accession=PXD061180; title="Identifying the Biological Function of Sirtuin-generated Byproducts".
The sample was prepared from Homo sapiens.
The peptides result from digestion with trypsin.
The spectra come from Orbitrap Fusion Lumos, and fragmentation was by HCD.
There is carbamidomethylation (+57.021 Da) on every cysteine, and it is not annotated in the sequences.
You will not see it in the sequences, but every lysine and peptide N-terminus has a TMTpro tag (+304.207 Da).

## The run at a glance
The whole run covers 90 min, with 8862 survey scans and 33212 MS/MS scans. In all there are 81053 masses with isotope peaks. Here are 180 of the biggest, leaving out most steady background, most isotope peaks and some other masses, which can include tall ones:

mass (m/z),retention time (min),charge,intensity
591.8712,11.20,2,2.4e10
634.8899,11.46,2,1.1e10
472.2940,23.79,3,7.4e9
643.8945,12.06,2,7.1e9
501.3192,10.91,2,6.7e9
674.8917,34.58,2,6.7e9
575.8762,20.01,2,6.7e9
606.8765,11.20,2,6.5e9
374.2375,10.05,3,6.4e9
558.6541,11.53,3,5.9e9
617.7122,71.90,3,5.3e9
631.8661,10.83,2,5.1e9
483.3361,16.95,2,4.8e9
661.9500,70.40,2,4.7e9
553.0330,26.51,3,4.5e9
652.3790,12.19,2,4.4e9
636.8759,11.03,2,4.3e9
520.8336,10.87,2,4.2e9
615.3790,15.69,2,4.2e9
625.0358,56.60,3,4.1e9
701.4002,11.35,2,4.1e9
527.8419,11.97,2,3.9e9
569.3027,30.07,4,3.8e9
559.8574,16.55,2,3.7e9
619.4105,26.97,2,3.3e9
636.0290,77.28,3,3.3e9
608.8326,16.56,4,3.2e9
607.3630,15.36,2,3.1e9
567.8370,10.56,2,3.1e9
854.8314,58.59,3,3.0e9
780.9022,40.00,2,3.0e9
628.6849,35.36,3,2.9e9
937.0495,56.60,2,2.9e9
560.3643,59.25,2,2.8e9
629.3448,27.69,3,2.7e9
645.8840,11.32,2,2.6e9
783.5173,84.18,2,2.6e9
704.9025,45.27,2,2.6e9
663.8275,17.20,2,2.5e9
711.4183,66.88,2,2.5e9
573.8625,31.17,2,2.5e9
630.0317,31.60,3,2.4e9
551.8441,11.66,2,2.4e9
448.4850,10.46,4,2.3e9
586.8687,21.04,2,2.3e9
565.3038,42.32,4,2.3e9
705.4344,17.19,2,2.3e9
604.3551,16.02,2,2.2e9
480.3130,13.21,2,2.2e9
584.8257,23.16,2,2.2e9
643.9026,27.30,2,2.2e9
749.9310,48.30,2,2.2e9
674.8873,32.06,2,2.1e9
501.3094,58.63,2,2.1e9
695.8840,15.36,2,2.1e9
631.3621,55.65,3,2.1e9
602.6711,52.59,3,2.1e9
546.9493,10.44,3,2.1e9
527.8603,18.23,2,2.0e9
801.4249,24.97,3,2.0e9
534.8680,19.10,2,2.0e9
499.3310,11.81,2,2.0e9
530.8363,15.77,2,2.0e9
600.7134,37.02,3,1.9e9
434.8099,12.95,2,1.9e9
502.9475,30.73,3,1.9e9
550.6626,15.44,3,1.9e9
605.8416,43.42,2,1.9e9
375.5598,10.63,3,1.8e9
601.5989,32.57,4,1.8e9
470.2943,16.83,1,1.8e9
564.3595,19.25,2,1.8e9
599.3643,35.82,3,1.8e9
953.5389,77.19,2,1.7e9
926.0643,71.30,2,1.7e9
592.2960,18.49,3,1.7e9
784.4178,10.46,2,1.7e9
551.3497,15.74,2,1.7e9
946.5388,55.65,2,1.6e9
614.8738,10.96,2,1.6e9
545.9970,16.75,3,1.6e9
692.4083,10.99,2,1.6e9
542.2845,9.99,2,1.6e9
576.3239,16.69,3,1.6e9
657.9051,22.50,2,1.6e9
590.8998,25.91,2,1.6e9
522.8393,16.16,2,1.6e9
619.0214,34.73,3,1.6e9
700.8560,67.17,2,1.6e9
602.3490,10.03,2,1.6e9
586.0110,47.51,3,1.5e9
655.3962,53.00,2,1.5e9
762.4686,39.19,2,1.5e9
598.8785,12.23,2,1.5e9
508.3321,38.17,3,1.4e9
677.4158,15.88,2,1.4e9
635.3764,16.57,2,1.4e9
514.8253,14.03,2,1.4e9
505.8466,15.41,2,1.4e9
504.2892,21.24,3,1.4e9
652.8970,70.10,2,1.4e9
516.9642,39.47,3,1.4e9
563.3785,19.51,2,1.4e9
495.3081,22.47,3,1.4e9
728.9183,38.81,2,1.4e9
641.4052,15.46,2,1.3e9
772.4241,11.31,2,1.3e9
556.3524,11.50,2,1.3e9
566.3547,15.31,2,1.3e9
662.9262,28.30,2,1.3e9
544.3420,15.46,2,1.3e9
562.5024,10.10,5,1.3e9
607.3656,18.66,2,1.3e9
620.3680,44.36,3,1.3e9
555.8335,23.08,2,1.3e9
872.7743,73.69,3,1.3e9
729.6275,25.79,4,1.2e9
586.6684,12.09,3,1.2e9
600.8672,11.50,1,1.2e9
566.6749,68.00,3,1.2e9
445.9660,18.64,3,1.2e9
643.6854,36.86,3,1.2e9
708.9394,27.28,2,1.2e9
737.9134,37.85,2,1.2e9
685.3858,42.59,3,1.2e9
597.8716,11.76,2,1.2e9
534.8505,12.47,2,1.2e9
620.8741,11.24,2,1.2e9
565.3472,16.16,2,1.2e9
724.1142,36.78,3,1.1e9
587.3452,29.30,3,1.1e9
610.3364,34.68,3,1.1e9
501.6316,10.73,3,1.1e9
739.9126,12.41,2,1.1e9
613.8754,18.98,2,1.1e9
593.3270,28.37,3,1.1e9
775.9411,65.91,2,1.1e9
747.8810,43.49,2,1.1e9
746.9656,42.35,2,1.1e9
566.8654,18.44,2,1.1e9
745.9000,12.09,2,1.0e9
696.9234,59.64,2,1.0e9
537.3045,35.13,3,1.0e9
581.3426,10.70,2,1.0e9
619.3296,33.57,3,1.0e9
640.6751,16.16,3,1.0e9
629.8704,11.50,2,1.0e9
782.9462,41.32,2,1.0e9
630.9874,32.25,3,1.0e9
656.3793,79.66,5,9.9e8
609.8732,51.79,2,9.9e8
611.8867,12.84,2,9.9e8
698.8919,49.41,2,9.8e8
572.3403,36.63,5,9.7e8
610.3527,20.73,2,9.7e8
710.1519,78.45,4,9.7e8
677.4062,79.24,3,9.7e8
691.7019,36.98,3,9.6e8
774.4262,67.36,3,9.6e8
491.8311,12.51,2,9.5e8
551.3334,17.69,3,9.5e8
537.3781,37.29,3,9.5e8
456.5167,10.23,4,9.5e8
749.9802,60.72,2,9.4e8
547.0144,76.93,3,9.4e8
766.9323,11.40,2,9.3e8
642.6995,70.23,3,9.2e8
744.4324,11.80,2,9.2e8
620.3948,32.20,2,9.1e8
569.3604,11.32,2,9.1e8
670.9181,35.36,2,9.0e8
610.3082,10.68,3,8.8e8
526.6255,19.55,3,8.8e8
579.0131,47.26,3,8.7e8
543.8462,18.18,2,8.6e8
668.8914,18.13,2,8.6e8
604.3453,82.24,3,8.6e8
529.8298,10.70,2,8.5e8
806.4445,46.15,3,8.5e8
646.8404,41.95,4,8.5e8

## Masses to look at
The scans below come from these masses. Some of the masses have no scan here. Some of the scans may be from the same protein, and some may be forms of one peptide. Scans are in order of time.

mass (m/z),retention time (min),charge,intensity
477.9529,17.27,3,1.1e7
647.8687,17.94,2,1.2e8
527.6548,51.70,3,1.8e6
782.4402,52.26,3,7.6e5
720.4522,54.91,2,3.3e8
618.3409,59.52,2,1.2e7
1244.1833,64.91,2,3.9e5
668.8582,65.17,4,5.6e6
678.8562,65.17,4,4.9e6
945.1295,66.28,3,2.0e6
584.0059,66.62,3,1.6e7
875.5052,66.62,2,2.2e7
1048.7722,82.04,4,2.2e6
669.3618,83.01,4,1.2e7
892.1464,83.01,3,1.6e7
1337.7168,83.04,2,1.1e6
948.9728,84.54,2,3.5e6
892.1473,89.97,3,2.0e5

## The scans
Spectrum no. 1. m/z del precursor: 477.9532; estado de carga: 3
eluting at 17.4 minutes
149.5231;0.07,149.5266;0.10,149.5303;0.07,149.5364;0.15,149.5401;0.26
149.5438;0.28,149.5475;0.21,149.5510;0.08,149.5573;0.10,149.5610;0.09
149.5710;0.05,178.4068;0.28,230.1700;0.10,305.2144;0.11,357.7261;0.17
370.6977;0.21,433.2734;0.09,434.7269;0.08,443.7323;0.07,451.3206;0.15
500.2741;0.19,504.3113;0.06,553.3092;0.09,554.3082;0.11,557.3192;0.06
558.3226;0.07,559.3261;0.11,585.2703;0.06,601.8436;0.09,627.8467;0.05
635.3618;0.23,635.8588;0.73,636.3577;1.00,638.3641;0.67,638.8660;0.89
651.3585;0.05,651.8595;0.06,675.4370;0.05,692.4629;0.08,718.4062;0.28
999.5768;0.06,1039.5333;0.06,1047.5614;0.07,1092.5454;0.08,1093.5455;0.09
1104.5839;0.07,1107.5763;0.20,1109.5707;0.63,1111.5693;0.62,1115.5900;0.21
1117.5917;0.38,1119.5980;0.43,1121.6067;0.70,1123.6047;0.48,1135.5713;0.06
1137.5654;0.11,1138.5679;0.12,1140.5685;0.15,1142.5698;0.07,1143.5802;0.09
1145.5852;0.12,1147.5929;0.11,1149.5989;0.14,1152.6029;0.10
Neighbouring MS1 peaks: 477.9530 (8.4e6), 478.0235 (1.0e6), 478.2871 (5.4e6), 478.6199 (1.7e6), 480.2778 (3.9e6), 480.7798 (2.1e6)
Proposed peptides:
1. QAVDQIK, carrying a sodium ion in place of a proton (+21.982 Da) at an undetermined site, 0.40
Peak annotations:
* 305.2144 = whole tag
* 433.2734 = b1
* 451.3206 = y1
* 504.3113 = b2
* 675.4370 = y3-NH3
* 692.4629 = y3
* 999.5768 = y6

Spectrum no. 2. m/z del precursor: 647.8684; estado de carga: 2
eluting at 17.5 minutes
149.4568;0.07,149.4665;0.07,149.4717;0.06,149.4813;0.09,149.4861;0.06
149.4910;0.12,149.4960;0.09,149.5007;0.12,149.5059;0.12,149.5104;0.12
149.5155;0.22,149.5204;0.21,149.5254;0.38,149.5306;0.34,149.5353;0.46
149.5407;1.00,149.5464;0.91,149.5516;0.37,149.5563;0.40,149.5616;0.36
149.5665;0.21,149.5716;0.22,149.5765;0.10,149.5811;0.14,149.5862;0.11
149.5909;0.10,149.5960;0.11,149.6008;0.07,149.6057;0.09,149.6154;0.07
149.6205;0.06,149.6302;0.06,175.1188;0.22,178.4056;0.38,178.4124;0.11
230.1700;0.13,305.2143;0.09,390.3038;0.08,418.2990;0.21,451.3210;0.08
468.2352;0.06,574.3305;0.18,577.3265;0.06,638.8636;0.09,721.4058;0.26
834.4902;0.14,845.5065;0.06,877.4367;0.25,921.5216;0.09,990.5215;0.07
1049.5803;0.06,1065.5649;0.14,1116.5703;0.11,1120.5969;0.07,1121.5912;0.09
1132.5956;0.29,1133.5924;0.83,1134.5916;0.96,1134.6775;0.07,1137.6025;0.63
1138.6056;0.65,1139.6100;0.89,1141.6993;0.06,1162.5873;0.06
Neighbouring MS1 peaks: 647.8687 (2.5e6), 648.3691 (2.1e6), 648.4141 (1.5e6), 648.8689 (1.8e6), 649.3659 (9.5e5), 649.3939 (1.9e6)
Proposed peptides:
1. LSSELSQAR, 0.80
Peak annotations:
* 175.1188 = y1
* 305.2143 = whole tag
* 390.3038 = a1
* 418.2990 = b1
* 574.3305 = y5
* 638.8636 = parent-H2O++
* 721.4058 = b4
* 834.4902 = b5
* 877.4367 = y8
* 921.5216 = b6
* 1049.5803 = b7

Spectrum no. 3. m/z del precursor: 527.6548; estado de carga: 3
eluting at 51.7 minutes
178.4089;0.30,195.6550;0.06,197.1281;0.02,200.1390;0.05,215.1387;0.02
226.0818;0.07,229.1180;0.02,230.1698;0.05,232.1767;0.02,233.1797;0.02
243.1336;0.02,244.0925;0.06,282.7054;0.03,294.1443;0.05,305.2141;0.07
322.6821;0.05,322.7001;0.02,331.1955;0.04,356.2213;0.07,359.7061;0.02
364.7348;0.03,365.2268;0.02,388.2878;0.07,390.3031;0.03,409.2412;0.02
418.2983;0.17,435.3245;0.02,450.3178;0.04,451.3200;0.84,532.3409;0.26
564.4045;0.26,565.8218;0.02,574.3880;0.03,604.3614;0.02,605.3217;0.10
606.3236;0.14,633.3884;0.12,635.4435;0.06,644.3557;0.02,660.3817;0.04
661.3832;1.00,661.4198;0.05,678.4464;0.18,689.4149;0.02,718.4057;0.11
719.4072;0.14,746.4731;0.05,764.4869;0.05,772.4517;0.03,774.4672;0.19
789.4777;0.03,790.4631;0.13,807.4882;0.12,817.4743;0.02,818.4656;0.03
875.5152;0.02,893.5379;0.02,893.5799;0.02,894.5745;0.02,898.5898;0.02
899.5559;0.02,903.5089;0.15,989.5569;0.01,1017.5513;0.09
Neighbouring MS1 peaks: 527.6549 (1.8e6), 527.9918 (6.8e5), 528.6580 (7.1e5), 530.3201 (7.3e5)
Proposed peptides:
1. INEIENLK, 0.99
Peak annotations:
* 215.1387 = internal EI-CO
* 226.0818 = internal NE-H2O
* 243.1336 = internal EI
* 244.0925 = internal NE
* 282.7054 = y2++
* 305.2141 = whole tag
* 390.3031 = a1
* 418.2983 = b1
* 451.3200 = y1
* 532.3409 = b2
* 564.4045 = y2
* 633.3884 = a3
* 644.3557 = b3-NH3
* 661.3832 = b3
* 661.4198 = y3-NH3
* 678.4464 = y3
* 746.4731 = a4
* 774.4672 = b4
* 789.4777 = y4-H2O
* 790.4631 = y4-NH3
* 807.4882 = y4
* 875.5152 = a5
* 903.5089 = b5
* 989.5569 = a6
* 1017.5513 = b6

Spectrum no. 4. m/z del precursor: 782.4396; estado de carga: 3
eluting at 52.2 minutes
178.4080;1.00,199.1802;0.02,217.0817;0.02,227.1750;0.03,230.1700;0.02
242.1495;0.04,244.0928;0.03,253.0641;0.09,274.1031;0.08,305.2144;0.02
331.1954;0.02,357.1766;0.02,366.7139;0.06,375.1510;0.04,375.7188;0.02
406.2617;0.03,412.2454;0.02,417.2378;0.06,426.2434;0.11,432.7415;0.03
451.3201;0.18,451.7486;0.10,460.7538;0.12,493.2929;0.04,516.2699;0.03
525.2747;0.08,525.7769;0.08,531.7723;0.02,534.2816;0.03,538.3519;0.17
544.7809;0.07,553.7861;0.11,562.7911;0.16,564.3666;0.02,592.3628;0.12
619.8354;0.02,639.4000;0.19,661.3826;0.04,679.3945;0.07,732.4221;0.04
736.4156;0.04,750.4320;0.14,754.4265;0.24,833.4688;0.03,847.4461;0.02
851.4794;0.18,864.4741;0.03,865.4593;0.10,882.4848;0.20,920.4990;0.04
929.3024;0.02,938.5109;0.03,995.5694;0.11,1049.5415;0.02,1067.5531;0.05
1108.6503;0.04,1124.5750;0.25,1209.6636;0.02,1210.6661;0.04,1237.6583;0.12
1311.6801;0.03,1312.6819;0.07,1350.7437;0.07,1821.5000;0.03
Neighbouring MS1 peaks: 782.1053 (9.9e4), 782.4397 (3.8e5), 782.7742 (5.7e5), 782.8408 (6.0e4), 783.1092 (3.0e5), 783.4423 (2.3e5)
Proposed peptides:
1. TSVSATSEGLLLQDTSK, 0.99
Peak annotations:
* 199.1802 = internal LL-CO
* 217.0817 = internal SE
* 227.1750 = internal LL
* 242.1495 = internal LQ
* 244.0928 = internal QD
* 274.1031 = internal SEG
* 305.2144 = whole tag
* 357.1766 = internal LQD
* 375.1510 = internal TSEG
* 406.2617 = b1
* 432.7415 = y5-H2O++
* 451.3201 = y1
* 493.2929 = b2
* 538.3519 = y2
* 564.3666 = a3
* 592.3628 = b3
* 639.4000 = y3
* 661.3826 = b4-H2O
* 679.3945 = b4
* 732.4221 = b5-H2O
* 736.4156 = y4-H2O
* 750.4320 = b5
* 754.4265 = y4
* 833.4688 = b6-H2O
* 851.4794 = b6
* 864.4741 = y5-H2O
* 865.4593 = y5-NH3
* 882.4848 = y5
* 920.4990 = b7-H2O
* 938.5109 = b7
* 995.5694 = y6
* 1049.5415 = b8-H2O
* 1067.5531 = b8
* 1108.6503 = y7
* 1124.5750 = b9
* 1209.6636 = a10
* 1237.6583 = b10
* 1350.7437 = b11

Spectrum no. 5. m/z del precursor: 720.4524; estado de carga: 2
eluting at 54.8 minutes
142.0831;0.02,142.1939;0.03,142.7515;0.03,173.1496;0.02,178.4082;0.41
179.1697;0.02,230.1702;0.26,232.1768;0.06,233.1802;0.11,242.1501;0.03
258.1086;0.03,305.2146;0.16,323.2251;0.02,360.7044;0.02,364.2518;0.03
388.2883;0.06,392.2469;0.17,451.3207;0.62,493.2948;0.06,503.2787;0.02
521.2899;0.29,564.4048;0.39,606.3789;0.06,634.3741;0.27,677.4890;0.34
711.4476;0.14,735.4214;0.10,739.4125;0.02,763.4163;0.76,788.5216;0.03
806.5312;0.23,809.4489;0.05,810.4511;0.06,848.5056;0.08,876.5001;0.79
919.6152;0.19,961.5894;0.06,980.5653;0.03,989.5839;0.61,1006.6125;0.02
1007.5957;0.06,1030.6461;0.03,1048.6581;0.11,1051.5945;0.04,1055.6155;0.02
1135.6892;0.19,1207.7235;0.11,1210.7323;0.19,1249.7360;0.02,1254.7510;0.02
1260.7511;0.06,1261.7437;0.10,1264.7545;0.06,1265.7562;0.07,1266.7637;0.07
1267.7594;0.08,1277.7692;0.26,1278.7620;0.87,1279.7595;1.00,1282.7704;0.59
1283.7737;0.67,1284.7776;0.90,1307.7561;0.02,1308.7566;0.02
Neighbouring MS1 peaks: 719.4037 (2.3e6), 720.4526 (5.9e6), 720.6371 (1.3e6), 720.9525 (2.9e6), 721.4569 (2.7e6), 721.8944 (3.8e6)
Proposed peptides:
1. SELELLK, 0.50
2. SELEILK, 0.50
I/L variants: identical fragment masses.
Peak annotations under the best match:
* 305.2146 = whole tag
* 364.2518 = a1
* 392.2469 = b1
* 451.3207 = y1
* 493.2948 = a2
* 503.2787 = b2-H2O
* 521.2899 = b2
* 564.4048 = y2
* 606.3789 = a3
* 634.3741 = b3
* 677.4890 = y3
* 711.4476 = parent-H2O++
* 735.4214 = a4
* 763.4163 = b4
* 788.5216 = y4-H2O
* 806.5312 = y4
* 848.5056 = a5
* 876.5001 = b5
* 919.6152 = y5
* 961.5894 = a6
* 989.5839 = b6
* 1030.6461 = y6-H2O
* 1048.6581 = y6

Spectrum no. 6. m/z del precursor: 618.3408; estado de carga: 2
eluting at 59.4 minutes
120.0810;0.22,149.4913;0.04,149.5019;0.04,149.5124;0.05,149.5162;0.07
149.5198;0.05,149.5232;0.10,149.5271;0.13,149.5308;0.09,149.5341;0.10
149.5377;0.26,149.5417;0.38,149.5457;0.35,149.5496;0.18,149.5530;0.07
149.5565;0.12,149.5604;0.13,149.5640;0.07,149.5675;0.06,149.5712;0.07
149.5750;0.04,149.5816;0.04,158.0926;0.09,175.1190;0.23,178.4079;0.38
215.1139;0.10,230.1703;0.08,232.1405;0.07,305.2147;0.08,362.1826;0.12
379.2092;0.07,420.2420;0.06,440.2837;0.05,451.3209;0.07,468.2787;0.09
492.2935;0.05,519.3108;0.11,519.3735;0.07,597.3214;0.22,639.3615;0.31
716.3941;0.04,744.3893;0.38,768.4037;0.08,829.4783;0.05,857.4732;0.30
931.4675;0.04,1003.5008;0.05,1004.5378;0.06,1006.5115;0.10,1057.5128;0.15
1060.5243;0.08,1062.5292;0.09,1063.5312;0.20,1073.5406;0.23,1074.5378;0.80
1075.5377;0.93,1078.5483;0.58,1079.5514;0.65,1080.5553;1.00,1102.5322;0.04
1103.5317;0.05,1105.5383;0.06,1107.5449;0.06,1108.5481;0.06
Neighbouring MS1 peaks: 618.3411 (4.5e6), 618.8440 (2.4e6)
Proposed peptides:
1. YEFLFGR, 0.99
Peak annotations:
* 120.0810 = Imm-F
* 158.0926 = y1-NH3
* 175.1190 = y1
* 215.1139 = y2-NH3
* 232.1405 = y2
* 305.2147 = whole tag
* 362.1826 = y3-NH3
* 379.2092 = y3
* 440.2837 = a1
* 468.2787 = b1
* 492.2935 = y4
* 597.3214 = b2
* 639.3615 = y5
* 716.3941 = a3
* 744.3893 = b3
* 768.4037 = y6
* 829.4783 = a4
* 857.4732 = b4
* 1004.5378 = b5

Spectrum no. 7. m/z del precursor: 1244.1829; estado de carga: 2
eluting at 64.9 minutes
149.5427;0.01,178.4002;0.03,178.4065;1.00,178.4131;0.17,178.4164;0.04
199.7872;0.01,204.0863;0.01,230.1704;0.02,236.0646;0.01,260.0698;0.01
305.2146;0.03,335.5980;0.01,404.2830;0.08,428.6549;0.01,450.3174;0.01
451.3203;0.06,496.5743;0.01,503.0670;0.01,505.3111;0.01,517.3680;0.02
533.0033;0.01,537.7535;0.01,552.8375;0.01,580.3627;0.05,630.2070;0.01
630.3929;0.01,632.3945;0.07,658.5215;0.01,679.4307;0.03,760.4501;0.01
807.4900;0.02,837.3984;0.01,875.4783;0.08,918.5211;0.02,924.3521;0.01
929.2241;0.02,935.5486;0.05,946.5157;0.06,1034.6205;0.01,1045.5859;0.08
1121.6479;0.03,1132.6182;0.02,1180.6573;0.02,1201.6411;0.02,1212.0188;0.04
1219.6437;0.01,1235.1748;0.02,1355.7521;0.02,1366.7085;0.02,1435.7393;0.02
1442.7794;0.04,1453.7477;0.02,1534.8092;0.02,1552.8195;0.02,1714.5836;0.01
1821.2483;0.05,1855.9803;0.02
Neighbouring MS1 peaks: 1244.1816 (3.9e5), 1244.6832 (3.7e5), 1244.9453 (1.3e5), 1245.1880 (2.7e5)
Proposed peptides:
1. VLDQDAVSSFSVQQVEK, 0.99
Peak annotations:
* 305.2146 = whole tag
* 404.2830 = b1
* 451.3203 = y1
* 517.3680 = b2
* 580.3627 = y2
* 632.3945 = b3
* 679.4307 = y3
* 760.4501 = b4
* 807.4900 = y4
* 875.4783 = b5
* 918.5211 = y5-NH3
* 935.5486 = y5
* 946.5157 = b6
* 1034.6205 = y6
* 1045.5859 = b7
* 1121.6479 = y7
* 1132.6182 = b8
* 1201.6411 = b9-H2O
* 1219.6437 = b9
* 1235.1748 = parent-H2O++
* 1355.7521 = y9
* 1366.7085 = b10
* 1435.7393 = b11-H2O
* 1442.7794 = y10
* 1453.7477 = b11
* 1534.8092 = b12-H2O
* 1552.8195 = b12
* 1855.9803 = y14

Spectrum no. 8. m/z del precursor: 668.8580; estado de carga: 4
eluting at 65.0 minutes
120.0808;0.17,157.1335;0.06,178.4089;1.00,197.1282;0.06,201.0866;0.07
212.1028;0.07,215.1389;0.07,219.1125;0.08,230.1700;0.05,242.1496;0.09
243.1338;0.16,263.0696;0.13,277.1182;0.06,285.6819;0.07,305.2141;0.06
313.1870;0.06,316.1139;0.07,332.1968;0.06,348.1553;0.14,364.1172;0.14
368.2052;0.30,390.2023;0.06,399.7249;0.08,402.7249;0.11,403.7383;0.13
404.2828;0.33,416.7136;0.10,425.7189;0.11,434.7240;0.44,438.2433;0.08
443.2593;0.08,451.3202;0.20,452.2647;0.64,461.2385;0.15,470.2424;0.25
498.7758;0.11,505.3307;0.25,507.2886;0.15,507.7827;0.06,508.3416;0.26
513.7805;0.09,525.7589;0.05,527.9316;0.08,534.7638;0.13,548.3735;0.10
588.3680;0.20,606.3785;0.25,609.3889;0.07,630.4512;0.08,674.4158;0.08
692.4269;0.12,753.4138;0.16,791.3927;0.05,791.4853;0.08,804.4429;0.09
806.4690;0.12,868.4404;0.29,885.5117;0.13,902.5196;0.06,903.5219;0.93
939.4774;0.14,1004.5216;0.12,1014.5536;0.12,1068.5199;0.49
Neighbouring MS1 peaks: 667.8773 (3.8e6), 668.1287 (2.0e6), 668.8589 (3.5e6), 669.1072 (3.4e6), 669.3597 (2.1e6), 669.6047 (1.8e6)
Proposed peptides:
1. VTTM[+15.9949]DAELEFAIQPNT[-18.0106]TGK, 0.85
Peak annotations:
* 120.0808 = Imm-F
* 201.0866 = internal AE
* 212.1028 = internal PN
* 215.1389 = internal EL-CO
* 219.1125 = internal FA
* 242.1496 = internal IQ
* 243.1338 = internal EL
* 263.0696 = internal M[+15.9949]D
* 277.1182 = internal EF
* 305.2141 = whole tag
* 313.1870 = internal AIQ
* 316.1139 = internal DAE
* 332.1968 = internal FAI
* 348.1553 = internal EFA
* 364.1172 = internal TM[+15.9949]D
* 390.2023 = internal LEF
* 403.7383 = y5++
* 404.2828 = b1
* 443.2593 = y6-H2O++
* 451.3202 = y1
* 452.2647 = y6++
* 461.2385 = internal LEFA
* 505.3307 = b2
* 507.2886 = y7-H2O++
* 507.7827 = y7-NH3++
* 508.3416 = y2
* 588.3680 = b3-H2O
* 606.3785 = b3
* 609.3889 = y3
* 674.4158 = y4-H2O
* 692.4269 = y4
* 753.4138 = b4
* 804.4429 = b5-CH4SO
* 806.4690 = y5
* 868.4404 = b5
* 885.5117 = y6-H2O
* 903.5219 = y6
* 939.4774 = b6
* 1004.5216 = b7-CH4SO
* 1014.5536 = y7-NH3
* 1068.5199 = b7

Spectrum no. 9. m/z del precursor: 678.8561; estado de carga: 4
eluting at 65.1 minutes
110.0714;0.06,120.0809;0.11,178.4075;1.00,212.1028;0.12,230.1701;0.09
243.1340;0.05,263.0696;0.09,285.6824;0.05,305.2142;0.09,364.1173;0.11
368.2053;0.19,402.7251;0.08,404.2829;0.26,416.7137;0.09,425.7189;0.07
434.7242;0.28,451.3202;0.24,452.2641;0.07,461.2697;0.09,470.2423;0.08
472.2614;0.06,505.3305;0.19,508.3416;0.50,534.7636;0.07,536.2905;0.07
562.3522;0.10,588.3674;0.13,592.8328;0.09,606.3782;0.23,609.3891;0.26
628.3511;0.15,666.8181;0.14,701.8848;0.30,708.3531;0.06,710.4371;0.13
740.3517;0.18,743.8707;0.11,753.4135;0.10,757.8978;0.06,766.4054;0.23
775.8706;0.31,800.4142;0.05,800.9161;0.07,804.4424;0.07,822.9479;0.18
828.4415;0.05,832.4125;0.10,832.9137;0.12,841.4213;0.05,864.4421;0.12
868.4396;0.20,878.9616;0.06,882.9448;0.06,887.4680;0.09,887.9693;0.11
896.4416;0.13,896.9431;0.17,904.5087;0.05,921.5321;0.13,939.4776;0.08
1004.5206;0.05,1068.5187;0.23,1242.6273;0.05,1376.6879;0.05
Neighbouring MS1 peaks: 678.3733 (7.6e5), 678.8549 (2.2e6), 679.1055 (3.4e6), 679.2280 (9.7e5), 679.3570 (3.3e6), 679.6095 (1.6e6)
Proposed peptides: none found

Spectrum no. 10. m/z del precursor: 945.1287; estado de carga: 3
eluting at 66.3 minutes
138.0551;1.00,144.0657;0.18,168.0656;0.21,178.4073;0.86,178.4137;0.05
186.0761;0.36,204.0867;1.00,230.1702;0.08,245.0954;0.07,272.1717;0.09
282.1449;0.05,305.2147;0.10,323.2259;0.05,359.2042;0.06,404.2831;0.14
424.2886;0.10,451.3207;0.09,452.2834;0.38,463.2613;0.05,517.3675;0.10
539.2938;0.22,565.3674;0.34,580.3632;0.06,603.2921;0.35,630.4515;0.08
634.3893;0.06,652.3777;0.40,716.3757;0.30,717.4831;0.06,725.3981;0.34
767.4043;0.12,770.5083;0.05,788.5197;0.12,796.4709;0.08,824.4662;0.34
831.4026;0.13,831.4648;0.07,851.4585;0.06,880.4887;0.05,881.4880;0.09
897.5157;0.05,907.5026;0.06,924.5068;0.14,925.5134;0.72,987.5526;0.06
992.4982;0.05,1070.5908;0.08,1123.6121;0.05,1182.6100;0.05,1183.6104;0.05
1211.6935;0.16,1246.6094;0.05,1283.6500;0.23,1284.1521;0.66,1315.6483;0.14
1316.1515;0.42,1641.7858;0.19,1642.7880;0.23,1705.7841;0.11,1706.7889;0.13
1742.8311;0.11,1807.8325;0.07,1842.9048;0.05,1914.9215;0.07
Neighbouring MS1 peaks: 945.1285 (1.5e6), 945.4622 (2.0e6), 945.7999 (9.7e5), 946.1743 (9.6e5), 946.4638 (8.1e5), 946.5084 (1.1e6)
Proposed peptides:
1. FICVTPTTCSNTIDLPM[+15.9949]SPR + O-linked sugar of composition HexNAc1 (+203.079 Da) (site open), 0.90
Peak annotations:
* 138.0551 = oxonium HexNAc fragment
* 144.0657 = oxonium HexNAc fragment
* 168.0656 = oxonium HexNAc-2H2O
* 186.0761 = oxonium HexNAc-H2O
* 204.0867 = oxonium HexNAc
* 245.0954 = internal PM[+15.9949]
* 272.1717 = y2
* 305.2147 = whole tag
* 359.2042 = y3
* 424.2886 = a1
* 452.2834 = b1
* 539.2938 = y5-CH4SO
* 565.3674 = b2
* 603.2921 = y5
* 652.3777 = y6-CH4SO
* 716.3757 = y6
* 725.3981 = b3
* 767.4043 = y7-CH4SO
* 796.4709 = a4
* 824.4662 = b4
* 831.4026 = y7
* 880.4887 = y8-CH4SO
* 897.5157 = a5
* 907.5026 = b5-H2O
* 925.5134 = b5
* 1123.6121 = b7
* 1182.6100 = y11-CH4SO
* 1183.6104 = y11-CH4SO 13C
* 1246.6094 = y11
* 1315.6483 = Y0++
* 1316.1515 = Y0++ 13C
* 1641.7858 = y15-CH4SO
* 1642.7880 = y15-CH4SO 13C
* 1705.7841 = y15
* 1706.7889 = y15 13C
* 1742.8311 = y16-CH4SO
* 1914.9215 = b14

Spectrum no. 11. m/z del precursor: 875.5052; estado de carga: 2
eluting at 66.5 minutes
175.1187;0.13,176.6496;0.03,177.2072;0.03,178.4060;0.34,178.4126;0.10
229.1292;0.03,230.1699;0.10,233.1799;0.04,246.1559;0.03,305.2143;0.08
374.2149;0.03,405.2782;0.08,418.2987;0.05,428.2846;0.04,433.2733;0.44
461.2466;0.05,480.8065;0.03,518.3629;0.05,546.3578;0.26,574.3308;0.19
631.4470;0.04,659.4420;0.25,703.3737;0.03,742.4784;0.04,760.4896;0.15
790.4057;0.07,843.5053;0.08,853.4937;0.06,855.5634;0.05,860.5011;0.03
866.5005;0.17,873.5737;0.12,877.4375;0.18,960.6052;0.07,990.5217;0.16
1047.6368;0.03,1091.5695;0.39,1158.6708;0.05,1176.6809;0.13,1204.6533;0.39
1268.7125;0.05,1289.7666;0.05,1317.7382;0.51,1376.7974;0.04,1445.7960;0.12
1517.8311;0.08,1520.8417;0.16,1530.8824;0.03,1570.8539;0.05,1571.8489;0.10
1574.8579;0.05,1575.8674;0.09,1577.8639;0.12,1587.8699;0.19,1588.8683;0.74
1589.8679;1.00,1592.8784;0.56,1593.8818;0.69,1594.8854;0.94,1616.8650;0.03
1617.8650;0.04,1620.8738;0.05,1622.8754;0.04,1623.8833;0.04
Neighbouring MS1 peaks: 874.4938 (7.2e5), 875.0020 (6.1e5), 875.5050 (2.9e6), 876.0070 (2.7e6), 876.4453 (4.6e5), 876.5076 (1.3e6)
Proposed peptides:
1. QLLTLSSELSQAR, 0.99
Peak annotations:
* 175.1187 = y1
* 229.1292 = y2-NH3
* 246.1559 = y2
* 305.2143 = whole tag
* 374.2149 = y3
* 405.2782 = a1
* 433.2733 = b1
* 461.2466 = y4
* 518.3629 = a2
* 546.3578 = b2
* 574.3308 = y5
* 631.4470 = a3
* 659.4420 = b3
* 703.3737 = y6
* 742.4784 = b4-H2O
* 760.4896 = b4
* 790.4057 = y7
* 855.5634 = b5-H2O
* 866.5005 = parent-H2O++
* 873.5737 = b5
* 877.4375 = y8
* 960.6052 = b6
* 990.5217 = y9
* 1047.6368 = b7
* 1091.5695 = y10
* 1158.6708 = b8-H2O
* 1176.6809 = b8
* 1204.6533 = y11
* 1289.7666 = b9
* 1317.7382 = y12
* 1376.7974 = b10

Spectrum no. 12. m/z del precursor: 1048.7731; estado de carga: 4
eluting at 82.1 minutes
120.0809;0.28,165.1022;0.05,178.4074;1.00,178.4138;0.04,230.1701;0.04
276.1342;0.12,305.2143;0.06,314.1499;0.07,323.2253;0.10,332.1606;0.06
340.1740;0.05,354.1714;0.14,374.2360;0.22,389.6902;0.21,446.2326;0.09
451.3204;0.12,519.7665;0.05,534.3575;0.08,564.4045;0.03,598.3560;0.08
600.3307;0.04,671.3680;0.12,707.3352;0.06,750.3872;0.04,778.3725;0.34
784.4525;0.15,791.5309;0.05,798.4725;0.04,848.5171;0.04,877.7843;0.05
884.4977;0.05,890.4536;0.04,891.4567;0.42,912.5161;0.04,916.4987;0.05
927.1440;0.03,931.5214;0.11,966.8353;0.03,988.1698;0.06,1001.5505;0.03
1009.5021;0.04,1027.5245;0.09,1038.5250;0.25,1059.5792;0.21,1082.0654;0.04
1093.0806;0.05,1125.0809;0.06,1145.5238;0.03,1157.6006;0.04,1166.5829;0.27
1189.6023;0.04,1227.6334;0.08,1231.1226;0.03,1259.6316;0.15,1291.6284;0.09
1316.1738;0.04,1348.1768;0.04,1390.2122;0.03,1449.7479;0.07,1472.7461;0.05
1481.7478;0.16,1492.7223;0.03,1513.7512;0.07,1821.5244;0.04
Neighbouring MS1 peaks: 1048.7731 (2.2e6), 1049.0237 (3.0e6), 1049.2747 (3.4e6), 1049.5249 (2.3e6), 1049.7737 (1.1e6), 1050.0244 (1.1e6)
Proposed peptides: no peptide assigned

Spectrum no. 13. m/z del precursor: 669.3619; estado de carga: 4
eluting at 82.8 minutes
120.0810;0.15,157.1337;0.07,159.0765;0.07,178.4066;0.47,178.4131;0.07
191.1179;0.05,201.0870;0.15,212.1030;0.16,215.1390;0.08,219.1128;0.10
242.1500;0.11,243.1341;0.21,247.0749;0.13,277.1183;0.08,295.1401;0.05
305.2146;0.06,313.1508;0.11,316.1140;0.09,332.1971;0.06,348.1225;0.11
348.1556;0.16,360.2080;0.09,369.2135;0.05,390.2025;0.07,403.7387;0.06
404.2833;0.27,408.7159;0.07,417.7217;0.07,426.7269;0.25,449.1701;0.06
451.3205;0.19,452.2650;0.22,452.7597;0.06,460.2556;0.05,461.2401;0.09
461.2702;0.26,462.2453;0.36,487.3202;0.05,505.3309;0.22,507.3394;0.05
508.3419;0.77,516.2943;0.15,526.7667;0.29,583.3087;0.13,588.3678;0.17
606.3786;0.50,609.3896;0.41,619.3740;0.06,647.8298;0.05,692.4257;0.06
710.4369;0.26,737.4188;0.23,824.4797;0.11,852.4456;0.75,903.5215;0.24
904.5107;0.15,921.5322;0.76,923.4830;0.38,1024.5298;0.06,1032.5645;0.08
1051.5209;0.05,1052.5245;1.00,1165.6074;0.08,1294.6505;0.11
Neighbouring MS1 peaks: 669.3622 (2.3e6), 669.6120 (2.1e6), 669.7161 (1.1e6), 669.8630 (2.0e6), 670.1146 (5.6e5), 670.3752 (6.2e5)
Against scan 8, this peptide measures about 2.02 Da heavier. Recurring here: scan 8's b1, b2, b3, y1, y2 and y3.
Proposed peptides:
1. VTTMDAELEFAIQPNTTGK, 0.99
Peak annotations:
* 120.0810 = Imm-F
* 159.0765 = internal TG
* 191.1179 = internal FA-CO
* 201.0870 = internal AE
* 212.1030 = internal PN
* 215.1390 = internal EL-CO
* 219.1128 = internal FA
* 242.1500 = internal IQ
* 243.1341 = internal EL
* 247.0749 = internal MD
* 277.1183 = internal EF
* 295.1401 = internal PNT-H2O
* 305.2146 = whole tag
* 313.1508 = internal PNT
* 316.1140 = internal DAE
* 332.1971 = internal FAI
* 348.1225 = internal TMD
* 348.1556 = internal EFA
* 390.2025 = internal LEF
* 403.7387 = y5-H2O++
* 404.2833 = b1
* 449.1701 = internal TTMD
* 451.3205 = y1
* 452.2650 = y6-H2O++
* 452.7597 = y6-NH3++
* 460.2556 = internal FAIQ
* 461.2401 = internal LEFA
* 461.2702 = y6++
* 487.3202 = b2-H2O
* 505.3309 = b2
* 508.3419 = y2
* 516.2943 = y7-H2O++
* 588.3678 = b3-H2O
* 606.3786 = b3
* 609.3896 = y3
* 692.4257 = y4-H2O
* 710.4369 = y4
* 737.4188 = b4
* 824.4797 = y5
* 852.4456 = b5
* 903.5215 = y6-H2O
* 904.5107 = y6-NH3
* 921.5322 = y6
* 923.4830 = b6
* 1024.5298 = a7
* 1032.5645 = y7-NH3
* 1052.5245 = b7
* 1165.6074 = b8
* 1294.6505 = b9

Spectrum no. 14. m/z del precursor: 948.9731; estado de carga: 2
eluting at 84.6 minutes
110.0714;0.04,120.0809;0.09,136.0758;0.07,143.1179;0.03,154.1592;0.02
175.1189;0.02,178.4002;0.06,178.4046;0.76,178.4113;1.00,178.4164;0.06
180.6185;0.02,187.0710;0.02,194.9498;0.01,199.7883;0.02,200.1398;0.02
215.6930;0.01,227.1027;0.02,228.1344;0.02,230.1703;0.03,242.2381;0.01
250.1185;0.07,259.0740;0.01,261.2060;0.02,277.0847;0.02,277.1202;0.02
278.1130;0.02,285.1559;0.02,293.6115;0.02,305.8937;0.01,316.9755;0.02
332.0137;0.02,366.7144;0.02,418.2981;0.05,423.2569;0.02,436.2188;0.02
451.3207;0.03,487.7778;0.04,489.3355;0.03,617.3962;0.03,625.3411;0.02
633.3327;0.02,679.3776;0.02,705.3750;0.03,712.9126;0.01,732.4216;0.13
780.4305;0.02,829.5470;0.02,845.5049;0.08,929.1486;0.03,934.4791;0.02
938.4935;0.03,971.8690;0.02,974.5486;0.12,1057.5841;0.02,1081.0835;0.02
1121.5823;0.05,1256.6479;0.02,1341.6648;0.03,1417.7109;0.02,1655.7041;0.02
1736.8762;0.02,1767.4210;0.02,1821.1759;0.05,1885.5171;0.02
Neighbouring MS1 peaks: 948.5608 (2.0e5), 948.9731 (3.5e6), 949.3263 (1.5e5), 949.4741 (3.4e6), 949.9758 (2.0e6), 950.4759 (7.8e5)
Proposed peptides:
1. IAQDLEM[+15.9949]YGINYF, 0.99
Peak annotations:
* 120.0809 = Imm-F
* 136.0758 = Imm-Y
* 418.2981 = b1
* 489.3355 = b2
* 617.3962 = b3
* 732.4216 = b4
* 845.5049 = b5
* 974.5486 = b6
* 1057.5841 = b7-CH4SO
* 1121.5823 = b7
* 1341.6648 = b9

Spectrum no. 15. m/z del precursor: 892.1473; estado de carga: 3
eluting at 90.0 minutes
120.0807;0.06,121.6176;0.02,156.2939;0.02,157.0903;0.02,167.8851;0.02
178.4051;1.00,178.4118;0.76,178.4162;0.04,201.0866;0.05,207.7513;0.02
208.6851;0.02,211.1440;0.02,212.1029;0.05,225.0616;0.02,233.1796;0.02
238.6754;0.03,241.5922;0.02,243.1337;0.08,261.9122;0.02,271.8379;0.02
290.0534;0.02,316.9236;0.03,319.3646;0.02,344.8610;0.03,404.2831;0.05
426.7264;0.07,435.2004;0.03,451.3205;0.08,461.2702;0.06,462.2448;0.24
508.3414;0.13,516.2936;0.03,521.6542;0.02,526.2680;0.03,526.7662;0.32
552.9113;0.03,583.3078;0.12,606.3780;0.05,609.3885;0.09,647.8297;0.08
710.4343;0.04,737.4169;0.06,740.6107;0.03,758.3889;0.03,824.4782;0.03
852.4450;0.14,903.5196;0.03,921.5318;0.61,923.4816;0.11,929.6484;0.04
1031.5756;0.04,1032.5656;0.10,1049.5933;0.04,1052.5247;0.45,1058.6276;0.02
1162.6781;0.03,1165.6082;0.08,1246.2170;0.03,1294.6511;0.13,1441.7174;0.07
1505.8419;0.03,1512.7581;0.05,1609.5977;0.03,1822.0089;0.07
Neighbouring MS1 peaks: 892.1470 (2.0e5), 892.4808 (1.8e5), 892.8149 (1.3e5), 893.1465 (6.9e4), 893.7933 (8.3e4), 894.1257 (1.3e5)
Same neutral mass as scan 13, in a different charge state, but 7 min later. Recurring here: scan 13's b9, y1, y2, y3, y4, y5, y6 and y6++.
Proposed peptides:
1. VTTMDAELEFAIQPNTTGK, 0.99
Peak annotations:
* 120.0807 = Imm-F
* 201.0866 = internal AE
* 212.1029 = internal PN
* 243.1337 = internal EL
* 404.2831 = b1
* 451.3205 = y1
* 461.2702 = y6++
* 508.3414 = y2
* 516.2936 = y7-H2O++
* 606.3780 = b3
* 609.3885 = y3
* 710.4343 = y4
* 737.4169 = b4
* 824.4782 = y5
* 852.4450 = b5
* 903.5196 = y6-H2O
* 921.5318 = y6
* 923.4816 = b6
* 1031.5756 = y7-H2O
* 1032.5656 = y7-NH3
* 1049.5933 = y7
* 1052.5247 = b7
* 1162.6781 = y8
* 1165.6082 = b8
* 1294.6511 = b9
* 1441.7174 = b10
* 1512.7581 = b11

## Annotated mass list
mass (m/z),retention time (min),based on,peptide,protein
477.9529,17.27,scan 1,"QAVDQIK, carrying a sodium ion in place of a proton (+21.982 Da) at an undetermined site (only a guess)","EZR, if the peptide is right"
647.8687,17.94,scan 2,LSSELSQAR (uncertain),"EZR, if the peptide is right"
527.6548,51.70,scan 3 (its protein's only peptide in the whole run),INEIENLK,CENPE (rests on one peptide)
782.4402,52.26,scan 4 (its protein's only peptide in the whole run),TSVSATSEGLLLQDTSK,ABHD18 (rests on one peptide)
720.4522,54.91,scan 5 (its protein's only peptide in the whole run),SELELLK (I or L uncertain),PM20D2 (or a close relative) (rests on one peptide)
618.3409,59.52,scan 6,YEFLFGR,PSD3
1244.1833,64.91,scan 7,VLDQDAVSSFSVQQVEK,PSD3
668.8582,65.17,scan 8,VTTM[+15.9949]DAELEFAIQPNT[-18.0106]TGK,EZR (or a close relative)
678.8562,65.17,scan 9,no label,-
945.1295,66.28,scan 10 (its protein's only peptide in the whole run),"FICVTPTTCSNTIDLPM[+15.9949]SPR and O-linked sugar of composition HexNAc1 (+203.079 Da), position not fixed by the fragments",STAT3 (rests on one peptide)
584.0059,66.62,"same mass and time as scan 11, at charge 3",QLLTLSSELSQAR,EZR
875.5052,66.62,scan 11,QLLTLSSELSQAR,EZR
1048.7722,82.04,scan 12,no label,-
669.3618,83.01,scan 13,VTTMDAELEFAIQPNTTGK,EZR (or a close relative)
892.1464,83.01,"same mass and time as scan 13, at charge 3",VTTMDAELEFAIQPNTTGK,EZR (or a close relative)
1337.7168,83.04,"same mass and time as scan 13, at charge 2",VTTMDAELEFAIQPNTTGK,EZR (or a close relative)
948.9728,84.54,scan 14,IAQDLEM[+15.9949]YGINYF,EZR
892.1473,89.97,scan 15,VTTMDAELEFAIQPNTTGK,EZR (or a close relative)

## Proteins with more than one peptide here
- Scans 6 and 7: 2 peptides of PH and SEC7 domain-containing protein 3 (PSD3, Q9NYI0). These scans cover residues 29-35 and 155-171 of its 1048 residues.
- Scans 8, 11, 13, 14 and 15: 3 peptides of Ezrin (EZR, P15311). These scans cover residues 9-27, 194-206 and 530-542 of its 586 residues. 1 of the peptides could also come from a close relative. Scans 1 and 2 may belong here too.